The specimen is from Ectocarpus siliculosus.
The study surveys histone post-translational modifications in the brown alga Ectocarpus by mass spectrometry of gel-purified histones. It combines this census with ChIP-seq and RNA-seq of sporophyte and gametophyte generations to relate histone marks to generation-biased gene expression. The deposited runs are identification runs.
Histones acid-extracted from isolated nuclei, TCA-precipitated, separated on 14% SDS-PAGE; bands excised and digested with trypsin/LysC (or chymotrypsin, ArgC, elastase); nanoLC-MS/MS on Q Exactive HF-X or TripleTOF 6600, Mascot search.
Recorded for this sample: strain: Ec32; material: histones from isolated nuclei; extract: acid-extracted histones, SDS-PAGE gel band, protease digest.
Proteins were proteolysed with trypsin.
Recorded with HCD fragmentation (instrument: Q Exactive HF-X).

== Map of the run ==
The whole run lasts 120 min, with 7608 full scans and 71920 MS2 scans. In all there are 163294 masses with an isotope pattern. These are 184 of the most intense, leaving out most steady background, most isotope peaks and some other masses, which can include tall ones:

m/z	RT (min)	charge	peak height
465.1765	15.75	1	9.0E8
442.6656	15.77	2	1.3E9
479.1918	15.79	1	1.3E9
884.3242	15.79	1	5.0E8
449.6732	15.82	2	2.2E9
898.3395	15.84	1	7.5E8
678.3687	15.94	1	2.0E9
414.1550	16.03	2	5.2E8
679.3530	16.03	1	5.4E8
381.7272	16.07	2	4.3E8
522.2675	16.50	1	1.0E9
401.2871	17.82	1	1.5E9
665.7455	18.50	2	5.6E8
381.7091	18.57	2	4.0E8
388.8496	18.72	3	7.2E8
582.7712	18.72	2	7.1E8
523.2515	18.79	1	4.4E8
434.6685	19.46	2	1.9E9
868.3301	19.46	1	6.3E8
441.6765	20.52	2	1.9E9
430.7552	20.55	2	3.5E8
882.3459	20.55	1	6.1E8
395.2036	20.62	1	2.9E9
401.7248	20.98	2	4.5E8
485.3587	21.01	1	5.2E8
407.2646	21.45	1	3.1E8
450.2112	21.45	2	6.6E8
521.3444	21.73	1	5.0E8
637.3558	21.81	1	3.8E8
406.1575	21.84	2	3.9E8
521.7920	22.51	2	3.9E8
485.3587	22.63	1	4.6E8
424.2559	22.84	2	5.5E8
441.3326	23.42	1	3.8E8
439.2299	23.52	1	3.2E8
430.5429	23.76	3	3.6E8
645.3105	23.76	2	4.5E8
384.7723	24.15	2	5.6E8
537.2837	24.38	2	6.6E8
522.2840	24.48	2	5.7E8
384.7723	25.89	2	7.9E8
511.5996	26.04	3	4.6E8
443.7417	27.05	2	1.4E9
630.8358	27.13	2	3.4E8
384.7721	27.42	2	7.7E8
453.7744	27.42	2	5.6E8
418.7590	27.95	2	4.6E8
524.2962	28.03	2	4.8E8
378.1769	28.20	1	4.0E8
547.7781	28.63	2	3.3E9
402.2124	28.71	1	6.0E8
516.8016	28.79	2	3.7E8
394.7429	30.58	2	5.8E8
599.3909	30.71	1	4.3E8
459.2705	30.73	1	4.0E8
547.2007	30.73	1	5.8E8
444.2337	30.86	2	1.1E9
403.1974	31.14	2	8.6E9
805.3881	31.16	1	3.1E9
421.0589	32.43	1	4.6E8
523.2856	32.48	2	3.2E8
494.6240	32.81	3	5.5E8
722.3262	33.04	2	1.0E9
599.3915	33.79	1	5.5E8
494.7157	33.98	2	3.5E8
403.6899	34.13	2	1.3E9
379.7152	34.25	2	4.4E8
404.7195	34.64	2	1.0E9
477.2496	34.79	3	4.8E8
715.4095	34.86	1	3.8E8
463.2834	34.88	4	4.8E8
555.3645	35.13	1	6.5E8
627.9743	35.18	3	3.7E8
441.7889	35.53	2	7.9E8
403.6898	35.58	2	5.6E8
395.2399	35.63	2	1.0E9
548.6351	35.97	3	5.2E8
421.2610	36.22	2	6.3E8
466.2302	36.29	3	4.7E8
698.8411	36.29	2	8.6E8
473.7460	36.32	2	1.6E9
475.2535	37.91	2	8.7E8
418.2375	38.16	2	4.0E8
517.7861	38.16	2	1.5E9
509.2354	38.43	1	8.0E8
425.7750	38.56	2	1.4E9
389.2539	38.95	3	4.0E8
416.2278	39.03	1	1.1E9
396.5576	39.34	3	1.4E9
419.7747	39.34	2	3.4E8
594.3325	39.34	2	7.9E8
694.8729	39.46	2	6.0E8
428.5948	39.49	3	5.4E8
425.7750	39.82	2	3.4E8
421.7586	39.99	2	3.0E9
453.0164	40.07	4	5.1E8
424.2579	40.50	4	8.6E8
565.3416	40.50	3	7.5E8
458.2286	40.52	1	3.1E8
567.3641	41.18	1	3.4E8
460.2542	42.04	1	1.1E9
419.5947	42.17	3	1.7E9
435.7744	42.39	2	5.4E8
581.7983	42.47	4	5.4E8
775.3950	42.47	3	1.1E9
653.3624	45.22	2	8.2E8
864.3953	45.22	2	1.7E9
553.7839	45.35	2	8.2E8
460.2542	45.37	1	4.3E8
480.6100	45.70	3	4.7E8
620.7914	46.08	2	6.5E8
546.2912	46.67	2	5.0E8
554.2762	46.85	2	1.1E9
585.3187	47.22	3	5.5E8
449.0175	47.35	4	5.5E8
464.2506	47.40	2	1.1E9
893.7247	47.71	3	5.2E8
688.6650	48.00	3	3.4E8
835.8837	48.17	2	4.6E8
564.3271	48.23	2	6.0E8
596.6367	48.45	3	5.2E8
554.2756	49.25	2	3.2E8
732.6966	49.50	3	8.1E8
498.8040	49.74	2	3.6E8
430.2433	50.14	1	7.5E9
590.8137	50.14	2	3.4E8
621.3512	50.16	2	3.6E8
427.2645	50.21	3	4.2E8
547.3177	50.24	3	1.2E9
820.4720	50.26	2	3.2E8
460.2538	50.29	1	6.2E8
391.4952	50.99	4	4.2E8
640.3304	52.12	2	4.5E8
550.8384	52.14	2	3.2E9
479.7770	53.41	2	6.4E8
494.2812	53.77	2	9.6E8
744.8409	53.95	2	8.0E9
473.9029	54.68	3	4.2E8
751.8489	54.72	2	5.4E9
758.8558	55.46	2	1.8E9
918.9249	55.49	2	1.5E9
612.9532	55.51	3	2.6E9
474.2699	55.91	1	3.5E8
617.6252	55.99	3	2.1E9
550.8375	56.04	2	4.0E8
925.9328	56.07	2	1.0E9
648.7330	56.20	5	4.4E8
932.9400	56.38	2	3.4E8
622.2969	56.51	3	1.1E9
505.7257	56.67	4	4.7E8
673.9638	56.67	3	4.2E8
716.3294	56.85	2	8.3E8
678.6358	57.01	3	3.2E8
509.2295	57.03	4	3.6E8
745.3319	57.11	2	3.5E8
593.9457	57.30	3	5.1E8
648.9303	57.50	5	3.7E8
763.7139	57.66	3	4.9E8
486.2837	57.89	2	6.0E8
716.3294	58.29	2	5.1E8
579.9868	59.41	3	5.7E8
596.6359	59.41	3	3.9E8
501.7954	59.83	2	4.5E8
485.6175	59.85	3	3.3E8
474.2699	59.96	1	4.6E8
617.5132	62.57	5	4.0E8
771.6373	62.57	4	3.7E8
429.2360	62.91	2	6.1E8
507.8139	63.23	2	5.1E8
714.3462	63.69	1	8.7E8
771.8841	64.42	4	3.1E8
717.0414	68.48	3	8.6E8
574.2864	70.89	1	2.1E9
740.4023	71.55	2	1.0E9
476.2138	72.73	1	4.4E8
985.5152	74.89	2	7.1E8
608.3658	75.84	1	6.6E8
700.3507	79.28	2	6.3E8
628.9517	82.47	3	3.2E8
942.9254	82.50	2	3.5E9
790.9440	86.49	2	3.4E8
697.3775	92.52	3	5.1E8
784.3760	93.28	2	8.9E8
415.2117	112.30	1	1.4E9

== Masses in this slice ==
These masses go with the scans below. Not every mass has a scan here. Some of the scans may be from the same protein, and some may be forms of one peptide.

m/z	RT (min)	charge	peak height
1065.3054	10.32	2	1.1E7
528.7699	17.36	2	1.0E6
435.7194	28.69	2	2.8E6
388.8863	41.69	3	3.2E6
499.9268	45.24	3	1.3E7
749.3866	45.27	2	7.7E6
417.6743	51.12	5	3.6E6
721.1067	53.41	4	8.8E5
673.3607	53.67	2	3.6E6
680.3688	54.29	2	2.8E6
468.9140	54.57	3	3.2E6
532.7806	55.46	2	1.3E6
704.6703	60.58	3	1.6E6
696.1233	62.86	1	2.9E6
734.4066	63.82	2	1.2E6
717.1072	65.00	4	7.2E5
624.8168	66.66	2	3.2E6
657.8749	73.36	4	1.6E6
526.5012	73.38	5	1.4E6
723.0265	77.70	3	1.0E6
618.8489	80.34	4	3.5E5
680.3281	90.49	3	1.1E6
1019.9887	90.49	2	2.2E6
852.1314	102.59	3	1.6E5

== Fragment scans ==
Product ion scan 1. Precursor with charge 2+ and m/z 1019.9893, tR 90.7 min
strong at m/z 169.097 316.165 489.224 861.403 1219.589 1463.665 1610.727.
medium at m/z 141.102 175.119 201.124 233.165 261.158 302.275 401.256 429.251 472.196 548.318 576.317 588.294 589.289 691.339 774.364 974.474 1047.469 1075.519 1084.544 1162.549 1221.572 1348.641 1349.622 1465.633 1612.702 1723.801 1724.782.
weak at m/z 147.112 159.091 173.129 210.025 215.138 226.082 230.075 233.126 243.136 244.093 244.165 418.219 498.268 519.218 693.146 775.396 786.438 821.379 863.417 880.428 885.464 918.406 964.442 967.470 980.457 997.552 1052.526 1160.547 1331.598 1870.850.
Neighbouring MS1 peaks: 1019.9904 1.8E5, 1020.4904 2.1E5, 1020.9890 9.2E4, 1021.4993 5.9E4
Best candidate: PAFLFDEGSTISWVPC(cam)GR
Confidence: 99%
From: Phosphoribulokinase (PRK, D8LBI0)
Explained peaks:
175.119	y1
489.224	y4
588.294	y5
774.364	y6
861.403	y7
974.474	y8
1075.519	y9
1162.549	y10
1219.589	y11
1348.641	y12
1463.665	y13
1610.727	y14
1723.801	y15
1870.850	y16
169.097	b2
316.165	b3
429.251	b4
576.317	b5
691.339	b6
964.442	b9
472.196	y4-NH3
1331.598	y12-NH3
1047.469	b10-H2O
1160.547	b11-H2O
141.102	a2
401.256	a4
173.129	IS-CO internal
201.124	IS internal
215.138	TI internal
233.165	FL-CO internal
261.158	FL internal
159.091	Imm-W

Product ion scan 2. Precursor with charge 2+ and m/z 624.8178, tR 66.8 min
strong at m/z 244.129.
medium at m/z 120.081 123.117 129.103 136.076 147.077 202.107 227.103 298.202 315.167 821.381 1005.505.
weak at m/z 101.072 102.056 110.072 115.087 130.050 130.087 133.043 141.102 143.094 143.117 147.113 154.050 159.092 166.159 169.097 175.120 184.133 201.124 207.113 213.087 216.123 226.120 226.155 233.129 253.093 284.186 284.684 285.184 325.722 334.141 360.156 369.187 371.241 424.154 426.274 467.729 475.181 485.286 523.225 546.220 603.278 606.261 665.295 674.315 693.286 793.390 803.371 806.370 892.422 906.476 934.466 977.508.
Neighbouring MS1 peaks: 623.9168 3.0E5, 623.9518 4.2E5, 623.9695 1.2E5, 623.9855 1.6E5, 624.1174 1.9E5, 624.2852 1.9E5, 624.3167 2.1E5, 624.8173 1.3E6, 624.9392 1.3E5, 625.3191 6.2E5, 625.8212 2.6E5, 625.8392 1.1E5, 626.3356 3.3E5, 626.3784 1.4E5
Best candidate: KPDFDAFIAPQ
Confidence: 99%
From: Phosphoribulokinase (PRK, D8LBI0)
Explained peaks:
147.077	y1
244.129	y2
315.167	y3
226.155	b2
603.278	b5
674.315	b6
821.381	b7
934.466	b8
1005.505	b9
130.050	y1-NH3
226.120	y2-H2O
227.103	y2-NH3
803.371	b7-H2O
793.390	a7
906.476	a8
977.508	a9
141.102	AP-CO internal
169.097	AP internal
213.087	PD internal
334.141	FDA internal
360.156	PDF internal
475.181	PDFD internal
546.220	PDFDA internal
693.286	PDFDAF internal
101.072	Imm-Q
120.081	Imm-F

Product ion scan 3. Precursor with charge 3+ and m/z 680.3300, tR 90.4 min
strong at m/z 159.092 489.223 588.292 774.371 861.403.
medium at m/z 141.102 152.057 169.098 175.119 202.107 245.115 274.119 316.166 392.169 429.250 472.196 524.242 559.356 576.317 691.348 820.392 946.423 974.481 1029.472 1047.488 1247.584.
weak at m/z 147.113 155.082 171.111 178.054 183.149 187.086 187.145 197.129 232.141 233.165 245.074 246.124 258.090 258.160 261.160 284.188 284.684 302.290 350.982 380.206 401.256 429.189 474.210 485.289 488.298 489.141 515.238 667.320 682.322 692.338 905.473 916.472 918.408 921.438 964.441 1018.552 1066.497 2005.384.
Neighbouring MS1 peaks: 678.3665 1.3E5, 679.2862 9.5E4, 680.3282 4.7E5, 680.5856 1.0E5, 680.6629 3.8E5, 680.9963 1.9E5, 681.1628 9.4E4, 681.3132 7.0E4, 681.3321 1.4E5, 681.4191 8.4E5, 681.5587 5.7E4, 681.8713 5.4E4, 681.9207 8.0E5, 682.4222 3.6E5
Same neutral mass as scan 1, in a different charge state and at about the same time. Recurring here: that scan's b6, b9, y1, y4, y5, y6, y7 and y8.
Best candidate: PAFLFDEGSTISWVPC(cam)GR
Confidence: 99%
From: Phosphoribulokinase (PRK, D8LBI0)
Explained peaks:
175.119	y1
232.141	y2
392.169	y3
489.223	y4
245.115	y4^2
588.292	y5
774.371	y6
861.403	y7
974.481	y8
169.098	b2
316.166	b3
429.250	b4
576.317	b5
691.348	b6
820.392	b7
964.441	b9
472.196	y4-NH3
946.423	b9-H2O
1247.584	b12-H2O
141.102	a2
401.256	a4
197.129	VP internal
233.165	FL-CO internal
245.074	DE internal
246.124	SW-CO internal
258.090	PC(cam) internal
261.160	FL internal
274.119	SW internal
159.092	Imm-W

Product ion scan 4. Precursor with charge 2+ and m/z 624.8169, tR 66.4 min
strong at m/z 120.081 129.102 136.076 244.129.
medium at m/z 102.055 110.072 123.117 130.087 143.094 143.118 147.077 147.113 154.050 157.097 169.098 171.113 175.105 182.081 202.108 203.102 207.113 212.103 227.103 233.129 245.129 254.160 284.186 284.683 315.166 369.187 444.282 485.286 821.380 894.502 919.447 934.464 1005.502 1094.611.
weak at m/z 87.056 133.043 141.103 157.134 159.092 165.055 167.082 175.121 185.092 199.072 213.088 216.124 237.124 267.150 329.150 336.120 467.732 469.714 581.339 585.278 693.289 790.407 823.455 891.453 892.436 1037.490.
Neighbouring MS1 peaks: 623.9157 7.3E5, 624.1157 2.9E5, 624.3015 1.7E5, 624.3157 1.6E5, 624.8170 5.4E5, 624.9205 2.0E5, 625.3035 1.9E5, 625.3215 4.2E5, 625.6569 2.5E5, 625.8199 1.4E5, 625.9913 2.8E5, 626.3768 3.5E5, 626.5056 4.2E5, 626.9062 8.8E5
The same precursor as scan 2 and at about the same time. Recurring here: that scan's b7, b8, b9, y1, y2 and y3.
Best candidate: KPDFDAFIAPQ
Confidence: 55%
From: Phosphoribulokinase (PRK, D8LBI0), if the peptide is right
Explained peaks:
147.077	y1
244.129	y2
315.166	y3
821.380	b7
934.464	b8
467.732	b8^2
1005.502	b9
227.103	y2-NH3
329.150	b6-NH3^2
693.289	PDFDAF internal
120.081	Imm-F

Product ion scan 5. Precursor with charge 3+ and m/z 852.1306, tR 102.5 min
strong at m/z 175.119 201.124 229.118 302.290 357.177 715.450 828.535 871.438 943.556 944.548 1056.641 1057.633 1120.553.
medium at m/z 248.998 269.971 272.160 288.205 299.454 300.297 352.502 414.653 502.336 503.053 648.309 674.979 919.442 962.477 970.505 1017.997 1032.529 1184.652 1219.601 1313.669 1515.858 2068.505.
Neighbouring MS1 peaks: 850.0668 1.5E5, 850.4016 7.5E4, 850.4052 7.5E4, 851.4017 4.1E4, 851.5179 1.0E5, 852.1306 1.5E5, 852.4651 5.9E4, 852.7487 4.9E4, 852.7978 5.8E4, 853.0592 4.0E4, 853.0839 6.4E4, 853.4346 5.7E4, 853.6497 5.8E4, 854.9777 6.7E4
Best candidate: no confident match

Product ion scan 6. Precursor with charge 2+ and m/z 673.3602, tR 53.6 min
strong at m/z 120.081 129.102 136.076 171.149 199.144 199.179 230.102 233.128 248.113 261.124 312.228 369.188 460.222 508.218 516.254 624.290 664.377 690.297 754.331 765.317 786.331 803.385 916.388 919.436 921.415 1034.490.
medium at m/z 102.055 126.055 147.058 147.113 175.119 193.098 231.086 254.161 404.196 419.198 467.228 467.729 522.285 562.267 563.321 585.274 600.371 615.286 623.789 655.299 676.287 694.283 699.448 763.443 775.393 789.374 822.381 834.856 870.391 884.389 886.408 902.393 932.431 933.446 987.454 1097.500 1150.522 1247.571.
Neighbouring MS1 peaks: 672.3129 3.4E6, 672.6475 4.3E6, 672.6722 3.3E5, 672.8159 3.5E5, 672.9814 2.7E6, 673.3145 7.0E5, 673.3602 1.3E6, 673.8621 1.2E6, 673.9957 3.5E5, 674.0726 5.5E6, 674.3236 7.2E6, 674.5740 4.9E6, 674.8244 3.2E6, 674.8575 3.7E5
Best candidate: VVLIGVAADSGC(cam)GK
Confidence: 99%
From: Phosphoribulokinase (PRK, D8LBI0)
Explained peaks:
147.113	y1
508.218	y5
694.283	y7
765.317	y8
921.415	y10
1034.490	y11
199.144	b2
312.228	b3
129.102	y1-H2O
171.149	a2

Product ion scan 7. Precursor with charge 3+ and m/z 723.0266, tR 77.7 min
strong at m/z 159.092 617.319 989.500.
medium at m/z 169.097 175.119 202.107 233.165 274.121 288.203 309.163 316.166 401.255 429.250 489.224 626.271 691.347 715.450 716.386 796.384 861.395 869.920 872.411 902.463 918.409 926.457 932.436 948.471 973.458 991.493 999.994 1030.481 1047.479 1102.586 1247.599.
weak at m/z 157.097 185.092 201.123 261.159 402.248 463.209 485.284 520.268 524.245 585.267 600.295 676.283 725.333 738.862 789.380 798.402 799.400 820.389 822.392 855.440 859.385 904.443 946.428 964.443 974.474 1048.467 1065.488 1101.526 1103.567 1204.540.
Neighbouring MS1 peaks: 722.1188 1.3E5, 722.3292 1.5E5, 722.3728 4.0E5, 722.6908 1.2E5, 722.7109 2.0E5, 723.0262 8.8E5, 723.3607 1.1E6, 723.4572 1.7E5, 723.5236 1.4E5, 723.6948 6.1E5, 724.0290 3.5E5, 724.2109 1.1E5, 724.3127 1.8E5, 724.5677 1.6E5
Compared with scan 3, the neutral mass is about 128.09 Da heavier. Recurring here: scan 3's b2, b3, b4, b6, b7 and b9. Shifted by that mass, divided by the ion's charge: scan 3's y3 to 520.268 (y4 here), y4 to 617.319 (y5 here), y4^2 to 309.163 (y5^2 here), y5 to 716.386 (y6 here), y6 to 902.463 (y7 here).
Best candidate: PAFLFDEGSTISWVPC(cam)GRK
Confidence: 99%
From: Phosphoribulokinase (PRK, D8LBI0)
Explained peaks:
520.268	y4
617.319	y5
309.163	y5^2
716.386	y6
902.463	y7
989.500	y8
1102.586	y9
738.862	y13^2
796.384	y14^2
869.920	y15^2
926.457	y16^2
999.994	y17^2
169.097	b2
316.166	b3
429.250	b4
691.347	b6
820.389	b7
964.443	b9
1065.488	b10
600.295	y5-NH3
861.395	y15-NH3^2
946.428	b9-H2O
1047.479	b10-H2O
1247.599	b12-H2O
401.255	a4
201.123	IS internal
233.165	FL-CO internal
261.159	FL internal
274.121	SW internal
159.092	Imm-W

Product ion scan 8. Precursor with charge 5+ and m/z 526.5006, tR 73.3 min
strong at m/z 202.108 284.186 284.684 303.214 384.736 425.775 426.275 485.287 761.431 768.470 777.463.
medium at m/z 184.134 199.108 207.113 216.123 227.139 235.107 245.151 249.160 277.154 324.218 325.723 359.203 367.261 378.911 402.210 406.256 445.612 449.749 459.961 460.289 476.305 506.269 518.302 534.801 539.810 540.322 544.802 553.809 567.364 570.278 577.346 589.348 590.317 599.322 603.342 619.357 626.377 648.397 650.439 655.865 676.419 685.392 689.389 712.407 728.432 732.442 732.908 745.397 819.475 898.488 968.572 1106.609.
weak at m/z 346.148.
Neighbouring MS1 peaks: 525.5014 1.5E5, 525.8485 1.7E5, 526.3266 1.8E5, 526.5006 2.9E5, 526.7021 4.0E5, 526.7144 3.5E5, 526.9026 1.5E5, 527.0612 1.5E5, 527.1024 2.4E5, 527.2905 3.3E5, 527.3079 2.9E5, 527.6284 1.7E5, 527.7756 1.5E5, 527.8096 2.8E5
Best candidate: TPEEIKPTPIVIIEGLHPFVDKR
Confidence: 90%
From: Phosphoribulokinase (PRK, D8LBI0)
Explained peaks:
303.214	y2
761.431	y6
898.488	y7
449.749	y7^2
534.801	y9^2
599.322	y10^2
655.865	y11^2
712.407	y12^2
199.108	b2
570.278	b5
1106.609	b10
553.809	b10^2
603.342	b11^2
590.317	y10-H2O^2
544.802	b10-H2O^2

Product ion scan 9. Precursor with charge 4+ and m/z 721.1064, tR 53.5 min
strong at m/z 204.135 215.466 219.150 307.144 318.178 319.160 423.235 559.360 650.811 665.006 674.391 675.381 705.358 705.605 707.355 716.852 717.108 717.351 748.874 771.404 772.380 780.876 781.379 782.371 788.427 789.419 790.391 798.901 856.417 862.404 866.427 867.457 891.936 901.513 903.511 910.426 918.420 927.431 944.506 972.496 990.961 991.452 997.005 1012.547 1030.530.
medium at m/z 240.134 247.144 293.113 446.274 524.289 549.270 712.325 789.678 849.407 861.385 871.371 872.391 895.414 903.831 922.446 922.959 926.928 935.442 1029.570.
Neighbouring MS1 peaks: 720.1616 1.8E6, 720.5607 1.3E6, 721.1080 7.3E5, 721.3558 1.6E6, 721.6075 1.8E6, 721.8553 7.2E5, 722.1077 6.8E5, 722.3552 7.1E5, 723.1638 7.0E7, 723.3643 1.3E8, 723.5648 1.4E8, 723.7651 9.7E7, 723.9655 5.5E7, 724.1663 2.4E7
Best candidate: TALHTEEQKFDLM(ox)YEQLNDLKNGK
Confidence: 99%
From: Phosphoribulokinase (PRK, D8LBI0)
Explained peaks:
204.135	y2
318.178	y3
446.274	y4
559.360	y5
674.391	y6
788.427	y7
901.513	y8
1029.570	y9
922.446	y15^2
423.235	b4
524.289	b5
782.371	b7
910.426	b8
650.811	b11^2
707.355	b12^2
780.876	b13^2
862.404	b14^2
926.928	b15^2
990.961	b16^2
771.404	y7-NH3
1012.547	y9-NH3
918.420	b15-NH3^2
716.852	precursor-NH3^4
717.108	precursor-NH3^4 iso1
781.379	b13^2 iso1
927.431	b15^2 iso1

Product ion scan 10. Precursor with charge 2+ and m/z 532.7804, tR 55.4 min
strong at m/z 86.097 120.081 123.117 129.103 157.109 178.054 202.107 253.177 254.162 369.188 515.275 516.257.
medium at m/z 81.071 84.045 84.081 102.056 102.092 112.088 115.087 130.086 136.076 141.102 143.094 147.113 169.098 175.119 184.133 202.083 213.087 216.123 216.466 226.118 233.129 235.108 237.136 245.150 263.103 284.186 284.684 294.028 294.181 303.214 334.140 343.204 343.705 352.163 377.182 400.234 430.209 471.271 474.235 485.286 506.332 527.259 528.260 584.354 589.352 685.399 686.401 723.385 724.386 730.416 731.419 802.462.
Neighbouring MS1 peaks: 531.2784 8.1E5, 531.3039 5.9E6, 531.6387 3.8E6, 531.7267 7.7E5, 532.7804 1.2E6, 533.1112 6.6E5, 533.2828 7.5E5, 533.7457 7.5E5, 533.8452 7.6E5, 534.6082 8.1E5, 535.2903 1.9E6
Best candidate: FDAFIAPQR
Confidence: 90%
From: Phosphoribulokinase (PRK, D8LBI0)
Explained peaks:
175.119	y1
400.234	y3
471.271	y4
584.354	y5
731.419	y6
802.462	y7
263.103	b2
334.140	b3
157.109	y1-H2O
235.108	a2
84.045	Imm-Q-NH3
86.097	Imm-L/I
112.088	Imm-R-NH3
120.081	Imm-F

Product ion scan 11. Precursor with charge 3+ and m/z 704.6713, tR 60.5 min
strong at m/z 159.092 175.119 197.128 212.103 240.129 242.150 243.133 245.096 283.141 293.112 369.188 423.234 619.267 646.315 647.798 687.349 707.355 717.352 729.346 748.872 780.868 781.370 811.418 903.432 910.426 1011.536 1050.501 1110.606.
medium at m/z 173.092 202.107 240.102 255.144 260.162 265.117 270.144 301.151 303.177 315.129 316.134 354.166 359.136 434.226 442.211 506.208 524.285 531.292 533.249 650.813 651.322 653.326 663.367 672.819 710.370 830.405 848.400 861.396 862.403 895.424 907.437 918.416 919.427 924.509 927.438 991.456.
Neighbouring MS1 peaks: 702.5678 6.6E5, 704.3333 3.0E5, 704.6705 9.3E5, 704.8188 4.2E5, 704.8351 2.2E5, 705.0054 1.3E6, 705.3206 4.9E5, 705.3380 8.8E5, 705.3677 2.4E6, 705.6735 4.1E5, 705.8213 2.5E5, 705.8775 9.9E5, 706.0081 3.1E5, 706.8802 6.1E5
Relative to scan 9, this peptide measures about 769.40 Da lighter. The peaks in common include scan 9's b4, b5, b8, b11^2, b12^2, b13^2 and b14^2. Shifted by that mass: that scan's y9 to 260.162 (y2 here).
Best candidate: TALHTEEQKFDLM(ox)YEQL
Confidence: 99%
From: Phosphoribulokinase (PRK, D8LBI0)
Explained peaks:
260.162	y2
173.092	b2
423.234	b4
524.285	b5
653.326	b6
910.426	b8
650.813	b11^2
707.355	b12^2
780.868	b13^2
862.403	b14^2
242.150	y2-H2O
243.133	y2-NH3
918.416	b15-NH3^2
781.370	b13^2 iso1

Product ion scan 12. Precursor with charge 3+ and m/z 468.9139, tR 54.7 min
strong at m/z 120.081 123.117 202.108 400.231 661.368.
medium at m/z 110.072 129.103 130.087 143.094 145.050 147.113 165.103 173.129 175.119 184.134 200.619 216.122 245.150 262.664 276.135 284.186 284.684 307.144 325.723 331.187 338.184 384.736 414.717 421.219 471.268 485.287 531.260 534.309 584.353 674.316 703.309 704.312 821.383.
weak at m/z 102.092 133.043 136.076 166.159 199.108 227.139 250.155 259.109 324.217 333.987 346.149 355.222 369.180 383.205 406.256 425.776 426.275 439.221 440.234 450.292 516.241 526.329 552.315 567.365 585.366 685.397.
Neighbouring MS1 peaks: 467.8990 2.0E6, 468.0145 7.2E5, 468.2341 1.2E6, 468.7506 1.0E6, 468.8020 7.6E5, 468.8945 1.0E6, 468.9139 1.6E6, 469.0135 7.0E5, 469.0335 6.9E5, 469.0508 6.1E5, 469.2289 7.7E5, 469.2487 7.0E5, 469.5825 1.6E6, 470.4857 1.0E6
Relative to scan 2, this peptide measures about 156.10 Da heavier. The peaks in common include that scan's b6 and b7. Moved by the same mass: that scan's y2 to 400.231 (y3 here), y3 to 471.268 (y4 here).
Best candidate: KPDFDAFIAPQR
Confidence: 90%
From: Phosphoribulokinase (PRK, D8LBI0)
Explained peaks:
175.119	y1
400.231	y3
200.619	y3^2
471.268	y4
584.353	y5
674.316	b6
821.383	b7
383.205	y3-NH3
120.081	Imm-F

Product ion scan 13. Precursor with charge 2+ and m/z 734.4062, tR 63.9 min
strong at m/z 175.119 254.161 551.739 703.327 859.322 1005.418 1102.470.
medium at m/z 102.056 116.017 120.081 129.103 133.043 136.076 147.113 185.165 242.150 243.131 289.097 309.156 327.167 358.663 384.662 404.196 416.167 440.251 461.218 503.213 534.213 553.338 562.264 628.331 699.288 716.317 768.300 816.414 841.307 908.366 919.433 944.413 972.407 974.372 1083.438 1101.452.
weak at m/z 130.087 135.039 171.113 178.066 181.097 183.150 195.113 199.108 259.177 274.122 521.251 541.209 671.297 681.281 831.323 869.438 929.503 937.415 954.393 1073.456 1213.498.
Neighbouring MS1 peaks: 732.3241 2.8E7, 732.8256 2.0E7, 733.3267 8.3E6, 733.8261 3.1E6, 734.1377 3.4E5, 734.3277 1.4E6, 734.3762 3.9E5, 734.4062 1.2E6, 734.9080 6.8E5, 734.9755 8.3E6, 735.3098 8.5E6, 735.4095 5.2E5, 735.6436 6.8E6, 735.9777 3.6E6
Best candidate: VLPTQLIPGDTEGK
Confidence: 70%
From: Phosphoribulokinase (PRK, D8LBI0), if the peptide is right
Explained peaks:
147.113	y1
703.327	y7
816.414	y8
929.503	y9
628.331	y12^2
129.103	y1-H2O
130.087	y1-NH3
185.165	a2
102.056	Imm-E

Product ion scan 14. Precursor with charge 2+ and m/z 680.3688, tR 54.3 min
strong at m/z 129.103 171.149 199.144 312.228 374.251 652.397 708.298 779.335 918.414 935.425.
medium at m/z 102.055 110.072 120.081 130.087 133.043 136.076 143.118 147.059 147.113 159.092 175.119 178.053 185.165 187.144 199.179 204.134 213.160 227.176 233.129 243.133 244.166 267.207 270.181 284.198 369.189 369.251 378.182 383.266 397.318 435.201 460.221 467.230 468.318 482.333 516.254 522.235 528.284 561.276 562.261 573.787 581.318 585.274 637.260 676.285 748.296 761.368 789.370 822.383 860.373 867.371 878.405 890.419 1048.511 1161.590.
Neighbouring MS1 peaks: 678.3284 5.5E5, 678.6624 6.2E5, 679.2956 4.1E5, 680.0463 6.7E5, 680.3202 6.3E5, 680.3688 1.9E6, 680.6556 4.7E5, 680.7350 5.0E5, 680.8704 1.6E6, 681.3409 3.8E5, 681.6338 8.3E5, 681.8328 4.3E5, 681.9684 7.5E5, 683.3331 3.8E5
Relative to scan 6, this peptide measures about 14.02 Da heavier. Shared peaks include scan 6's b2, b3 and y1. Shifted by that mass: that scan's y5 to 522.235, y7 to 708.298, y8 to 779.335, y10 to 935.425, y11 to 1048.511.
Best candidate: VVLIGVAADSGC(pam)GK
Confidence: 90%
From: Phosphoribulokinase (PRK, D8LBI0)
Explained peaks:
147.113	y1
204.134	y2
378.182	y3
435.201	y4
522.235	y5
637.260	y6
708.298	y7
779.335	y8
878.405	y9
935.425	y10
1048.511	y11
1161.590	y12
199.144	b2
312.228	b3
482.333	b5
129.103	y1-H2O
130.087	y1-NH3
171.149	a2
185.165	VL-CO internal
199.179	LI-CO internal
213.160	VL internal
227.176	LI internal
270.181	IGV internal
284.198	LIG internal
383.266	VLIG internal

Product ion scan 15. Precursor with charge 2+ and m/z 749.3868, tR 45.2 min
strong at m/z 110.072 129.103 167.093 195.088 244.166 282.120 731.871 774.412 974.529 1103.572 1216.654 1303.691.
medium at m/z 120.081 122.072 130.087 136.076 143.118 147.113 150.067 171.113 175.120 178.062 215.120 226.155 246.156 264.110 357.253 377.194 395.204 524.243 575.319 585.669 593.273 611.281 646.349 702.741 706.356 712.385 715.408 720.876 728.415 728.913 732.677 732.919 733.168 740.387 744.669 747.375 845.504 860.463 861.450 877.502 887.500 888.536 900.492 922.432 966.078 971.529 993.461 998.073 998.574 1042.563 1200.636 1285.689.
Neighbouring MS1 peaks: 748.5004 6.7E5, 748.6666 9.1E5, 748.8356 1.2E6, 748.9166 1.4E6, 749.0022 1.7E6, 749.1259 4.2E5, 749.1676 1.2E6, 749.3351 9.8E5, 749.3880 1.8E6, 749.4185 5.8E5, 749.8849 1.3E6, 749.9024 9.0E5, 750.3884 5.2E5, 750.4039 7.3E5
Best candidate: GHSLESIQASIEAR
Confidence: 99%
From: Phosphoribulokinase (PRK, D8LBI0)
Explained peaks:
175.120	y1
246.156	y2
575.319	y5
646.349	y6
774.412	y7
887.500	y8
974.529	y9
1103.572	y10
1216.654	y11
1303.691	y12
720.876	y13^2
195.088	b2
282.120	b3
395.204	b4
524.243	b5
611.281	b6
1285.689	y12-H2O
264.110	b3-H2O
377.194	b4-H2O
593.273	b6-H2O
706.356	b7-H2O
993.461	b10-NH3
167.093	a2
740.387	precursor-H2O^2
110.072	Imm-H

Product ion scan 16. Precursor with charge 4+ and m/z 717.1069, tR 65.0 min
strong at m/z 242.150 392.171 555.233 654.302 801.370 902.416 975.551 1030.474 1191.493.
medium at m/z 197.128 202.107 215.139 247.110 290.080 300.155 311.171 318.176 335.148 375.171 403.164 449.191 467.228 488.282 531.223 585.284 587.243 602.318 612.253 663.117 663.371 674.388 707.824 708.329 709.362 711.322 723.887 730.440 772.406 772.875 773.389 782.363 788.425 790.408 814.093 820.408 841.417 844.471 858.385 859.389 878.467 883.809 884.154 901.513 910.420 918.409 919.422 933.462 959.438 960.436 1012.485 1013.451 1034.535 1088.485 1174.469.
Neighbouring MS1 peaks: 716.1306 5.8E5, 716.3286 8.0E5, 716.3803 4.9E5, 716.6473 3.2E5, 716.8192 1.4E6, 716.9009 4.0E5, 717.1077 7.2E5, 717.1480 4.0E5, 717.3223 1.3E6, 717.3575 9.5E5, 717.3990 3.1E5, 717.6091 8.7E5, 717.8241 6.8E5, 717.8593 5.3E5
Compared with scan 9, this peptide measures about 16.00 Da lighter. Shared peaks include scan 9's b7, b8, y3, y6, y7 and y8. Moved by the same mass, divided by the ion's charge: that scan's b13^2 to 772.875.
Best candidate: TALHTEEQKFDLMYEQLNDLKNGK
Confidence: 90%
From: Phosphoribulokinase (PRK, D8LBI0)
Explained peaks:
318.176	y3
674.388	y6
788.425	y7
901.513	y8
782.363	b7
910.420	b8
772.875	b13^2
1030.474	b17-H2O^2

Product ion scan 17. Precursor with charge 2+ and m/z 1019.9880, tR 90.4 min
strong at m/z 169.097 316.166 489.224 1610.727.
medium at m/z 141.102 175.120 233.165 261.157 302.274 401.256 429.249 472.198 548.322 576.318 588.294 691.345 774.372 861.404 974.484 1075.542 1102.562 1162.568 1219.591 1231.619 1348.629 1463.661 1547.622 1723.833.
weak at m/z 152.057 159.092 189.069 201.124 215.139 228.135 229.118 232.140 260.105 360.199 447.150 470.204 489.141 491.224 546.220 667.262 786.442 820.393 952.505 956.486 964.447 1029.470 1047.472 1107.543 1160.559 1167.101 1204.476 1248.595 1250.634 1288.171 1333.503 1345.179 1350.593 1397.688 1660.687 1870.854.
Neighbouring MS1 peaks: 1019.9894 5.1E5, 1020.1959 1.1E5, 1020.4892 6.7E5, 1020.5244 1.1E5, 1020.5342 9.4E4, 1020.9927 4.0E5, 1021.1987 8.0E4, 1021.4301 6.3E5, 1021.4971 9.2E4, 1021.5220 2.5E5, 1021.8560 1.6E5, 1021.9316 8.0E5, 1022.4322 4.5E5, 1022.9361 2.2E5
Same precursor as scan 1 and at about the same time. Recurring here: that scan's y7, y8, y9, y10, y11, y12, y13 and y14.
Best candidate: PAFLFDEGSTISWVPC(cam)GR
Confidence: 99%
From: Phosphoribulokinase (PRK, D8LBI0)
Explained peaks:
175.120	y1
232.140	y2
489.224	y4
588.294	y5
774.372	y6
861.404	y7
974.484	y8
1075.542	y9
1162.568	y10
1219.591	y11
1348.629	y12
1463.661	y13
1610.727	y14
169.097	b2
316.166	b3
429.249	b4
576.318	b5
691.345	b6
820.393	b7
964.447	b9
472.198	y4-NH3
956.486	y8-H2O
1047.472	b10-H2O
1160.559	b11-H2O
141.102	a2
401.256	a4
548.322	a5
201.124	IS internal
215.139	TI internal
159.092	Imm-W

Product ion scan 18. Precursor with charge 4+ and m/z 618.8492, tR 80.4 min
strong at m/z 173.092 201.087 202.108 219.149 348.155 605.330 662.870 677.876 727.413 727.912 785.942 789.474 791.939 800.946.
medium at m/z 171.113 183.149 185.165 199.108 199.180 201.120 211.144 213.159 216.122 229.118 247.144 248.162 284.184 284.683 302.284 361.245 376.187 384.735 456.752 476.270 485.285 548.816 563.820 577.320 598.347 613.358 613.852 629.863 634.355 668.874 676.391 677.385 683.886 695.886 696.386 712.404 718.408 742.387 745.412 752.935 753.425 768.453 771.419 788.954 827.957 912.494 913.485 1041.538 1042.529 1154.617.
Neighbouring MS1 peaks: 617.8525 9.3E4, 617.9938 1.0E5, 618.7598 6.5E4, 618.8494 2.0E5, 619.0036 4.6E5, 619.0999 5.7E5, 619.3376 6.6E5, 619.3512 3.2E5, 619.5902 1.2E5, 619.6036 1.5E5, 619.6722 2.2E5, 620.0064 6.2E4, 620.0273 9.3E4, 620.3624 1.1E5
Relative to scan 8, this peptide measures about 156.10 Da lighter. The peaks in common include scan 8's b2. Shifted by that mass, divided by the ion's charge: that scan's y6 to 605.330 (y5 here), y7 to 742.387 (y6 here), y9^2 to 456.752 (y8^2 here), y12^2 to 634.355 (y11^2 here).
Best candidate: TPEEIKPTPIVIIEGLHPFVDK
Confidence: 90%
From: Phosphoribulokinase (PRK, D8LBI0)
Explained peaks:
605.330	y5
742.387	y6
912.494	y8
456.752	y8^2
1041.538	y9
1154.617	y10
634.355	y11^2
683.886	y12^2
788.954	y14^2
199.108	b2
800.946	b15-NH3^2
171.113	a2

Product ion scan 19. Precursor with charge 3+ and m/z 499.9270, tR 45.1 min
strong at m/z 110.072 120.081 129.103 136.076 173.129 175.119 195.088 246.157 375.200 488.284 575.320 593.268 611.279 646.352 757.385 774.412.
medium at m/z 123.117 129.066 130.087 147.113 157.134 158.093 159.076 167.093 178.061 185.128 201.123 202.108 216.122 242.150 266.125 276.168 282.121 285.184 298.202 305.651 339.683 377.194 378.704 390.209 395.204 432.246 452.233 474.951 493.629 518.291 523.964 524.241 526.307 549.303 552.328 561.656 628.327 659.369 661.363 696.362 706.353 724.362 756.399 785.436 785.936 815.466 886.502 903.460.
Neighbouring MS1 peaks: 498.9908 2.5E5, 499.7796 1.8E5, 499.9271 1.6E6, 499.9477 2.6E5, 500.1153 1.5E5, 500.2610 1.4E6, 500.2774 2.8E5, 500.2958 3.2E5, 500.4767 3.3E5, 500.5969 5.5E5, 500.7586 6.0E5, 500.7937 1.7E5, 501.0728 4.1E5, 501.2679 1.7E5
The same neutral mass as scan 15, at another charge and at about the same time. Recurring here: that scan's b3, b4, b6, y1, y2, y5, y6 and y7.
Best candidate: GHSLESIQASIEAR
Confidence: 99%
From: Phosphoribulokinase (PRK, D8LBI0)
Explained peaks:
175.119	y1
246.157	y2
375.200	y3
488.284	y4
575.320	y5
646.352	y6
774.412	y7
195.088	b2
282.121	b3
395.204	b4
611.279	b6
724.362	b7
158.093	y1-NH3
756.399	y7-H2O
757.385	y7-NH3
378.704	y7-H2O^2
377.194	b4-H2O
593.268	b6-H2O
706.353	b7-H2O
167.093	a2
159.076	AS internal
173.129	SL-CO internal
201.123	SL internal
242.150	IQ internal
110.072	Imm-H

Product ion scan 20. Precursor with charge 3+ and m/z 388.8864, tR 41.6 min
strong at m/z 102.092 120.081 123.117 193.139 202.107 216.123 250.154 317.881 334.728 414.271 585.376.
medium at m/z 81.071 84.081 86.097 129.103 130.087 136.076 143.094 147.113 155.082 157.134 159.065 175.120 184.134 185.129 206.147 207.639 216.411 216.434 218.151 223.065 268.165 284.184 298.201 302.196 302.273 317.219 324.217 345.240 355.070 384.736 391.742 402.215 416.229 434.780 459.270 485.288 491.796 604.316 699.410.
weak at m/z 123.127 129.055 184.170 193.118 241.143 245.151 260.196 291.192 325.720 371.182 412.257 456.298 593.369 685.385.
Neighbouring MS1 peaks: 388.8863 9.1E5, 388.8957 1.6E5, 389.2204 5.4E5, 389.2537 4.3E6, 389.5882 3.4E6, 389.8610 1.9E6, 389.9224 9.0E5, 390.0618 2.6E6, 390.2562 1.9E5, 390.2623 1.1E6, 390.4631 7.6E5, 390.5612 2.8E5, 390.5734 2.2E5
Best candidate: K(me)LTC(cam)SFPGIK
Confidence: 75%
From: Phosphoribulokinase (PRK, D8LBI0), if the peptide is right
Explained peaks:
147.113	y1
260.196	y2
317.219	y3
414.271	y4
207.639	y4^2
604.316	b5
129.103	y1-H2O
130.087	y1-NH3
84.081	Imm-K-NH3
86.097	Imm-L/I
120.081	Imm-F

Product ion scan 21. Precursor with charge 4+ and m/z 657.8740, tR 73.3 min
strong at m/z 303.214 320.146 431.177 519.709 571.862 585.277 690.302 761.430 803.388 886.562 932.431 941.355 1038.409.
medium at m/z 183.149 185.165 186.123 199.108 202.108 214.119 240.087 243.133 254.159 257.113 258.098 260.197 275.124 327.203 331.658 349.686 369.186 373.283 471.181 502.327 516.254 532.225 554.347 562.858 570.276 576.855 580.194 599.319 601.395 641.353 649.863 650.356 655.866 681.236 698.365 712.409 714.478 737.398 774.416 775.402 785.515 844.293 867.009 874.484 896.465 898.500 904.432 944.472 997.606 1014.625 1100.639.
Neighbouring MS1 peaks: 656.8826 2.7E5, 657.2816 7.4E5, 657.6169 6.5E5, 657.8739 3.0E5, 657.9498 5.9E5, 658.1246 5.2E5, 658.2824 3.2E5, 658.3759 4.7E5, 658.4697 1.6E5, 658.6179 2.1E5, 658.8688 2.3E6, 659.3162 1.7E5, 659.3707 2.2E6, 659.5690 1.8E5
The same neutral mass as scan 8, in a different charge state and at about the same time. Recurring here: that scan's b2, b5, y2, y6, y7, y10^2, y11^2 and y12^2.
Best candidate: TPEEIKPTPIVIIEGLHPFVDKR
Confidence: 90%
From: Phosphoribulokinase (PRK, D8LBI0)
Explained peaks:
303.214	y2
761.430	y6
898.500	y7
599.319	y10^2
655.866	y11^2
712.409	y12^2
867.009	y15^2
199.108	b2
570.276	b5
698.365	b6
349.686	b6^2
896.465	b8

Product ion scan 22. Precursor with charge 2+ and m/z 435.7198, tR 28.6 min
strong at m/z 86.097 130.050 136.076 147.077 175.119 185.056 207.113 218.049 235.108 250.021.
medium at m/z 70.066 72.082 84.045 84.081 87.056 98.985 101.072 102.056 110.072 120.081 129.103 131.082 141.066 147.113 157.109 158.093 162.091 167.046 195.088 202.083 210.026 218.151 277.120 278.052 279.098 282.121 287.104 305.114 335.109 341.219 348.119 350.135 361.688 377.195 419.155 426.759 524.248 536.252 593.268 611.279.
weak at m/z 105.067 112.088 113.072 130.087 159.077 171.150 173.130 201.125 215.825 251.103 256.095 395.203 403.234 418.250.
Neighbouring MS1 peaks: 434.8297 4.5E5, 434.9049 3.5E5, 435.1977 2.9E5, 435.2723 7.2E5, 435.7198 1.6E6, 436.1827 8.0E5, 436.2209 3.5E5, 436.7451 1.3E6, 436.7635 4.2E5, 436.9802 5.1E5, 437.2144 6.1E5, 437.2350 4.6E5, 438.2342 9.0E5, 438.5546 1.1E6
Against scan 15, the neutral mass is about 627.33 Da lighter. Shared peaks include scan 15's b2, b3, b4, b5 and b6. Moved by the same mass: scan 15's y7 to 147.077 (y1 here).
Best candidate: GHSLESIQ
Confidence: 98%
From: Phosphoribulokinase (PRK, D8LBI0)
Explained peaks:
147.077	y1
195.088	b2
282.121	b3
395.203	b4
524.248	b5
611.279	b6
130.050	y1-NH3
377.195	b4-H2O
593.268	b6-H2O
84.045	Imm-E-H2O
86.097	Imm-L/I
101.072	Imm-Q
102.056	Imm-E
110.072	Imm-H

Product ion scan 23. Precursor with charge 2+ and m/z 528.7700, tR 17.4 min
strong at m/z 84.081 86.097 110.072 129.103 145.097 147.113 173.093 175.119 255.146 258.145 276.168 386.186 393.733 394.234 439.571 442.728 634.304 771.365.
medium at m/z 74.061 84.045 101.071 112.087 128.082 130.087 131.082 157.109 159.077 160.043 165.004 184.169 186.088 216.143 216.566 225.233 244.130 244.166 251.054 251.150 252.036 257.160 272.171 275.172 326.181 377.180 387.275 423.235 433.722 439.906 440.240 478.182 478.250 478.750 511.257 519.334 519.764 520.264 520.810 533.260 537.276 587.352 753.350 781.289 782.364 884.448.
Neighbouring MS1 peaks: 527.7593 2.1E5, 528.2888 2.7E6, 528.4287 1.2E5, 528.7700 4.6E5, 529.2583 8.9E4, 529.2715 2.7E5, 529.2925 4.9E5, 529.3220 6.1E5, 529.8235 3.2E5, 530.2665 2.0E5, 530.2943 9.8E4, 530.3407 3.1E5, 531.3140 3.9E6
Best candidate: TALHTEEQK
Confidence: 99%
From: Phosphoribulokinase (PRK, D8LBI0)
Explained peaks:
147.113	y1
275.172	y2
533.260	y4
634.304	y5
771.365	y6
386.186	y6^2
884.448	y7
442.728	y7^2
478.250	y8^2
173.093	b2
423.235	b4
782.364	b7
129.103	y1-H2O
130.087	y1-NH3
257.160	y2-H2O
258.145	y2-NH3
753.350	y6-H2O
377.180	y6-H2O^2
433.722	y7-H2O^2
74.061	a1
145.097	a2
519.764	precursor-H2O^2
251.150	LH internal
84.045	Imm-E-H2O
84.081	Imm-K-NH3
86.097	Imm-L/I
101.071	Imm-Q
110.072	Imm-H
478.750	y8^2 iso1
520.264	precursor-H2O^2 iso1

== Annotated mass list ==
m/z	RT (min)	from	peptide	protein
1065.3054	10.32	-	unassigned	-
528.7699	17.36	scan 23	TALHTEEQK	PRK
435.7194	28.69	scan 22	GHSLESIQ	PRK
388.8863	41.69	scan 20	K(me)LTC(cam)SFPGIK (uncertain)	PRK, if the peptide is right
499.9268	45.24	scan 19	GHSLESIQASIEAR	PRK
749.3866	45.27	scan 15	GHSLESIQASIEAR	PRK
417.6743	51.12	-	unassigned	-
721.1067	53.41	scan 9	TALHTEEQKFDLM(ox)YEQLNDLKNGK	PRK
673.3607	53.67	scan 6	VVLIGVAADSGC(cam)GK	PRK
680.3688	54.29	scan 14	VVLIGVAADSGC(pam)GK	PRK
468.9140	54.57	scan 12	KPDFDAFIAPQR	PRK
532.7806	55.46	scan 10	FDAFIAPQR	PRK
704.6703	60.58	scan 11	TALHTEEQKFDLM(ox)YEQL	PRK
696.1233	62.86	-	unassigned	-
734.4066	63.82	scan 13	VLPTQLIPGDTEGK (uncertain)	PRK, if the peptide is right
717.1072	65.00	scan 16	TALHTEEQKFDLMYEQLNDLKNGK	PRK
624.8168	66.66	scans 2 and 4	KPDFDAFIAPQ	PRK
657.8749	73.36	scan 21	TPEEIKPTPIVIIEGLHPFVDKR	PRK
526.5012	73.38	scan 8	TPEEIKPTPIVIIEGLHPFVDKR	PRK
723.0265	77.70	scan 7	PAFLFDEGSTISWVPC(cam)GRK	PRK
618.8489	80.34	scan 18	TPEEIKPTPIVIIEGLHPFVDK	PRK
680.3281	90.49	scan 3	PAFLFDEGSTISWVPC(cam)GR	PRK
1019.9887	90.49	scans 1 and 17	PAFLFDEGSTISWVPC(cam)GR	PRK
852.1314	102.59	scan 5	unassigned	-

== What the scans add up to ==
- Scans 1, 2, 3, 6, 7, 8, 9, 10, 11, 12, 14, 15, 16, 17, 18, 19, 21, 22 and 23: 13 peptides of Phosphoribulokinase (PRK, D8LBI0). These scans cover residues 83-96, 156-179, 195-217, 248-273 and 312-330 of its 435 residues. Scans 4, 13 and 20 may belong here too.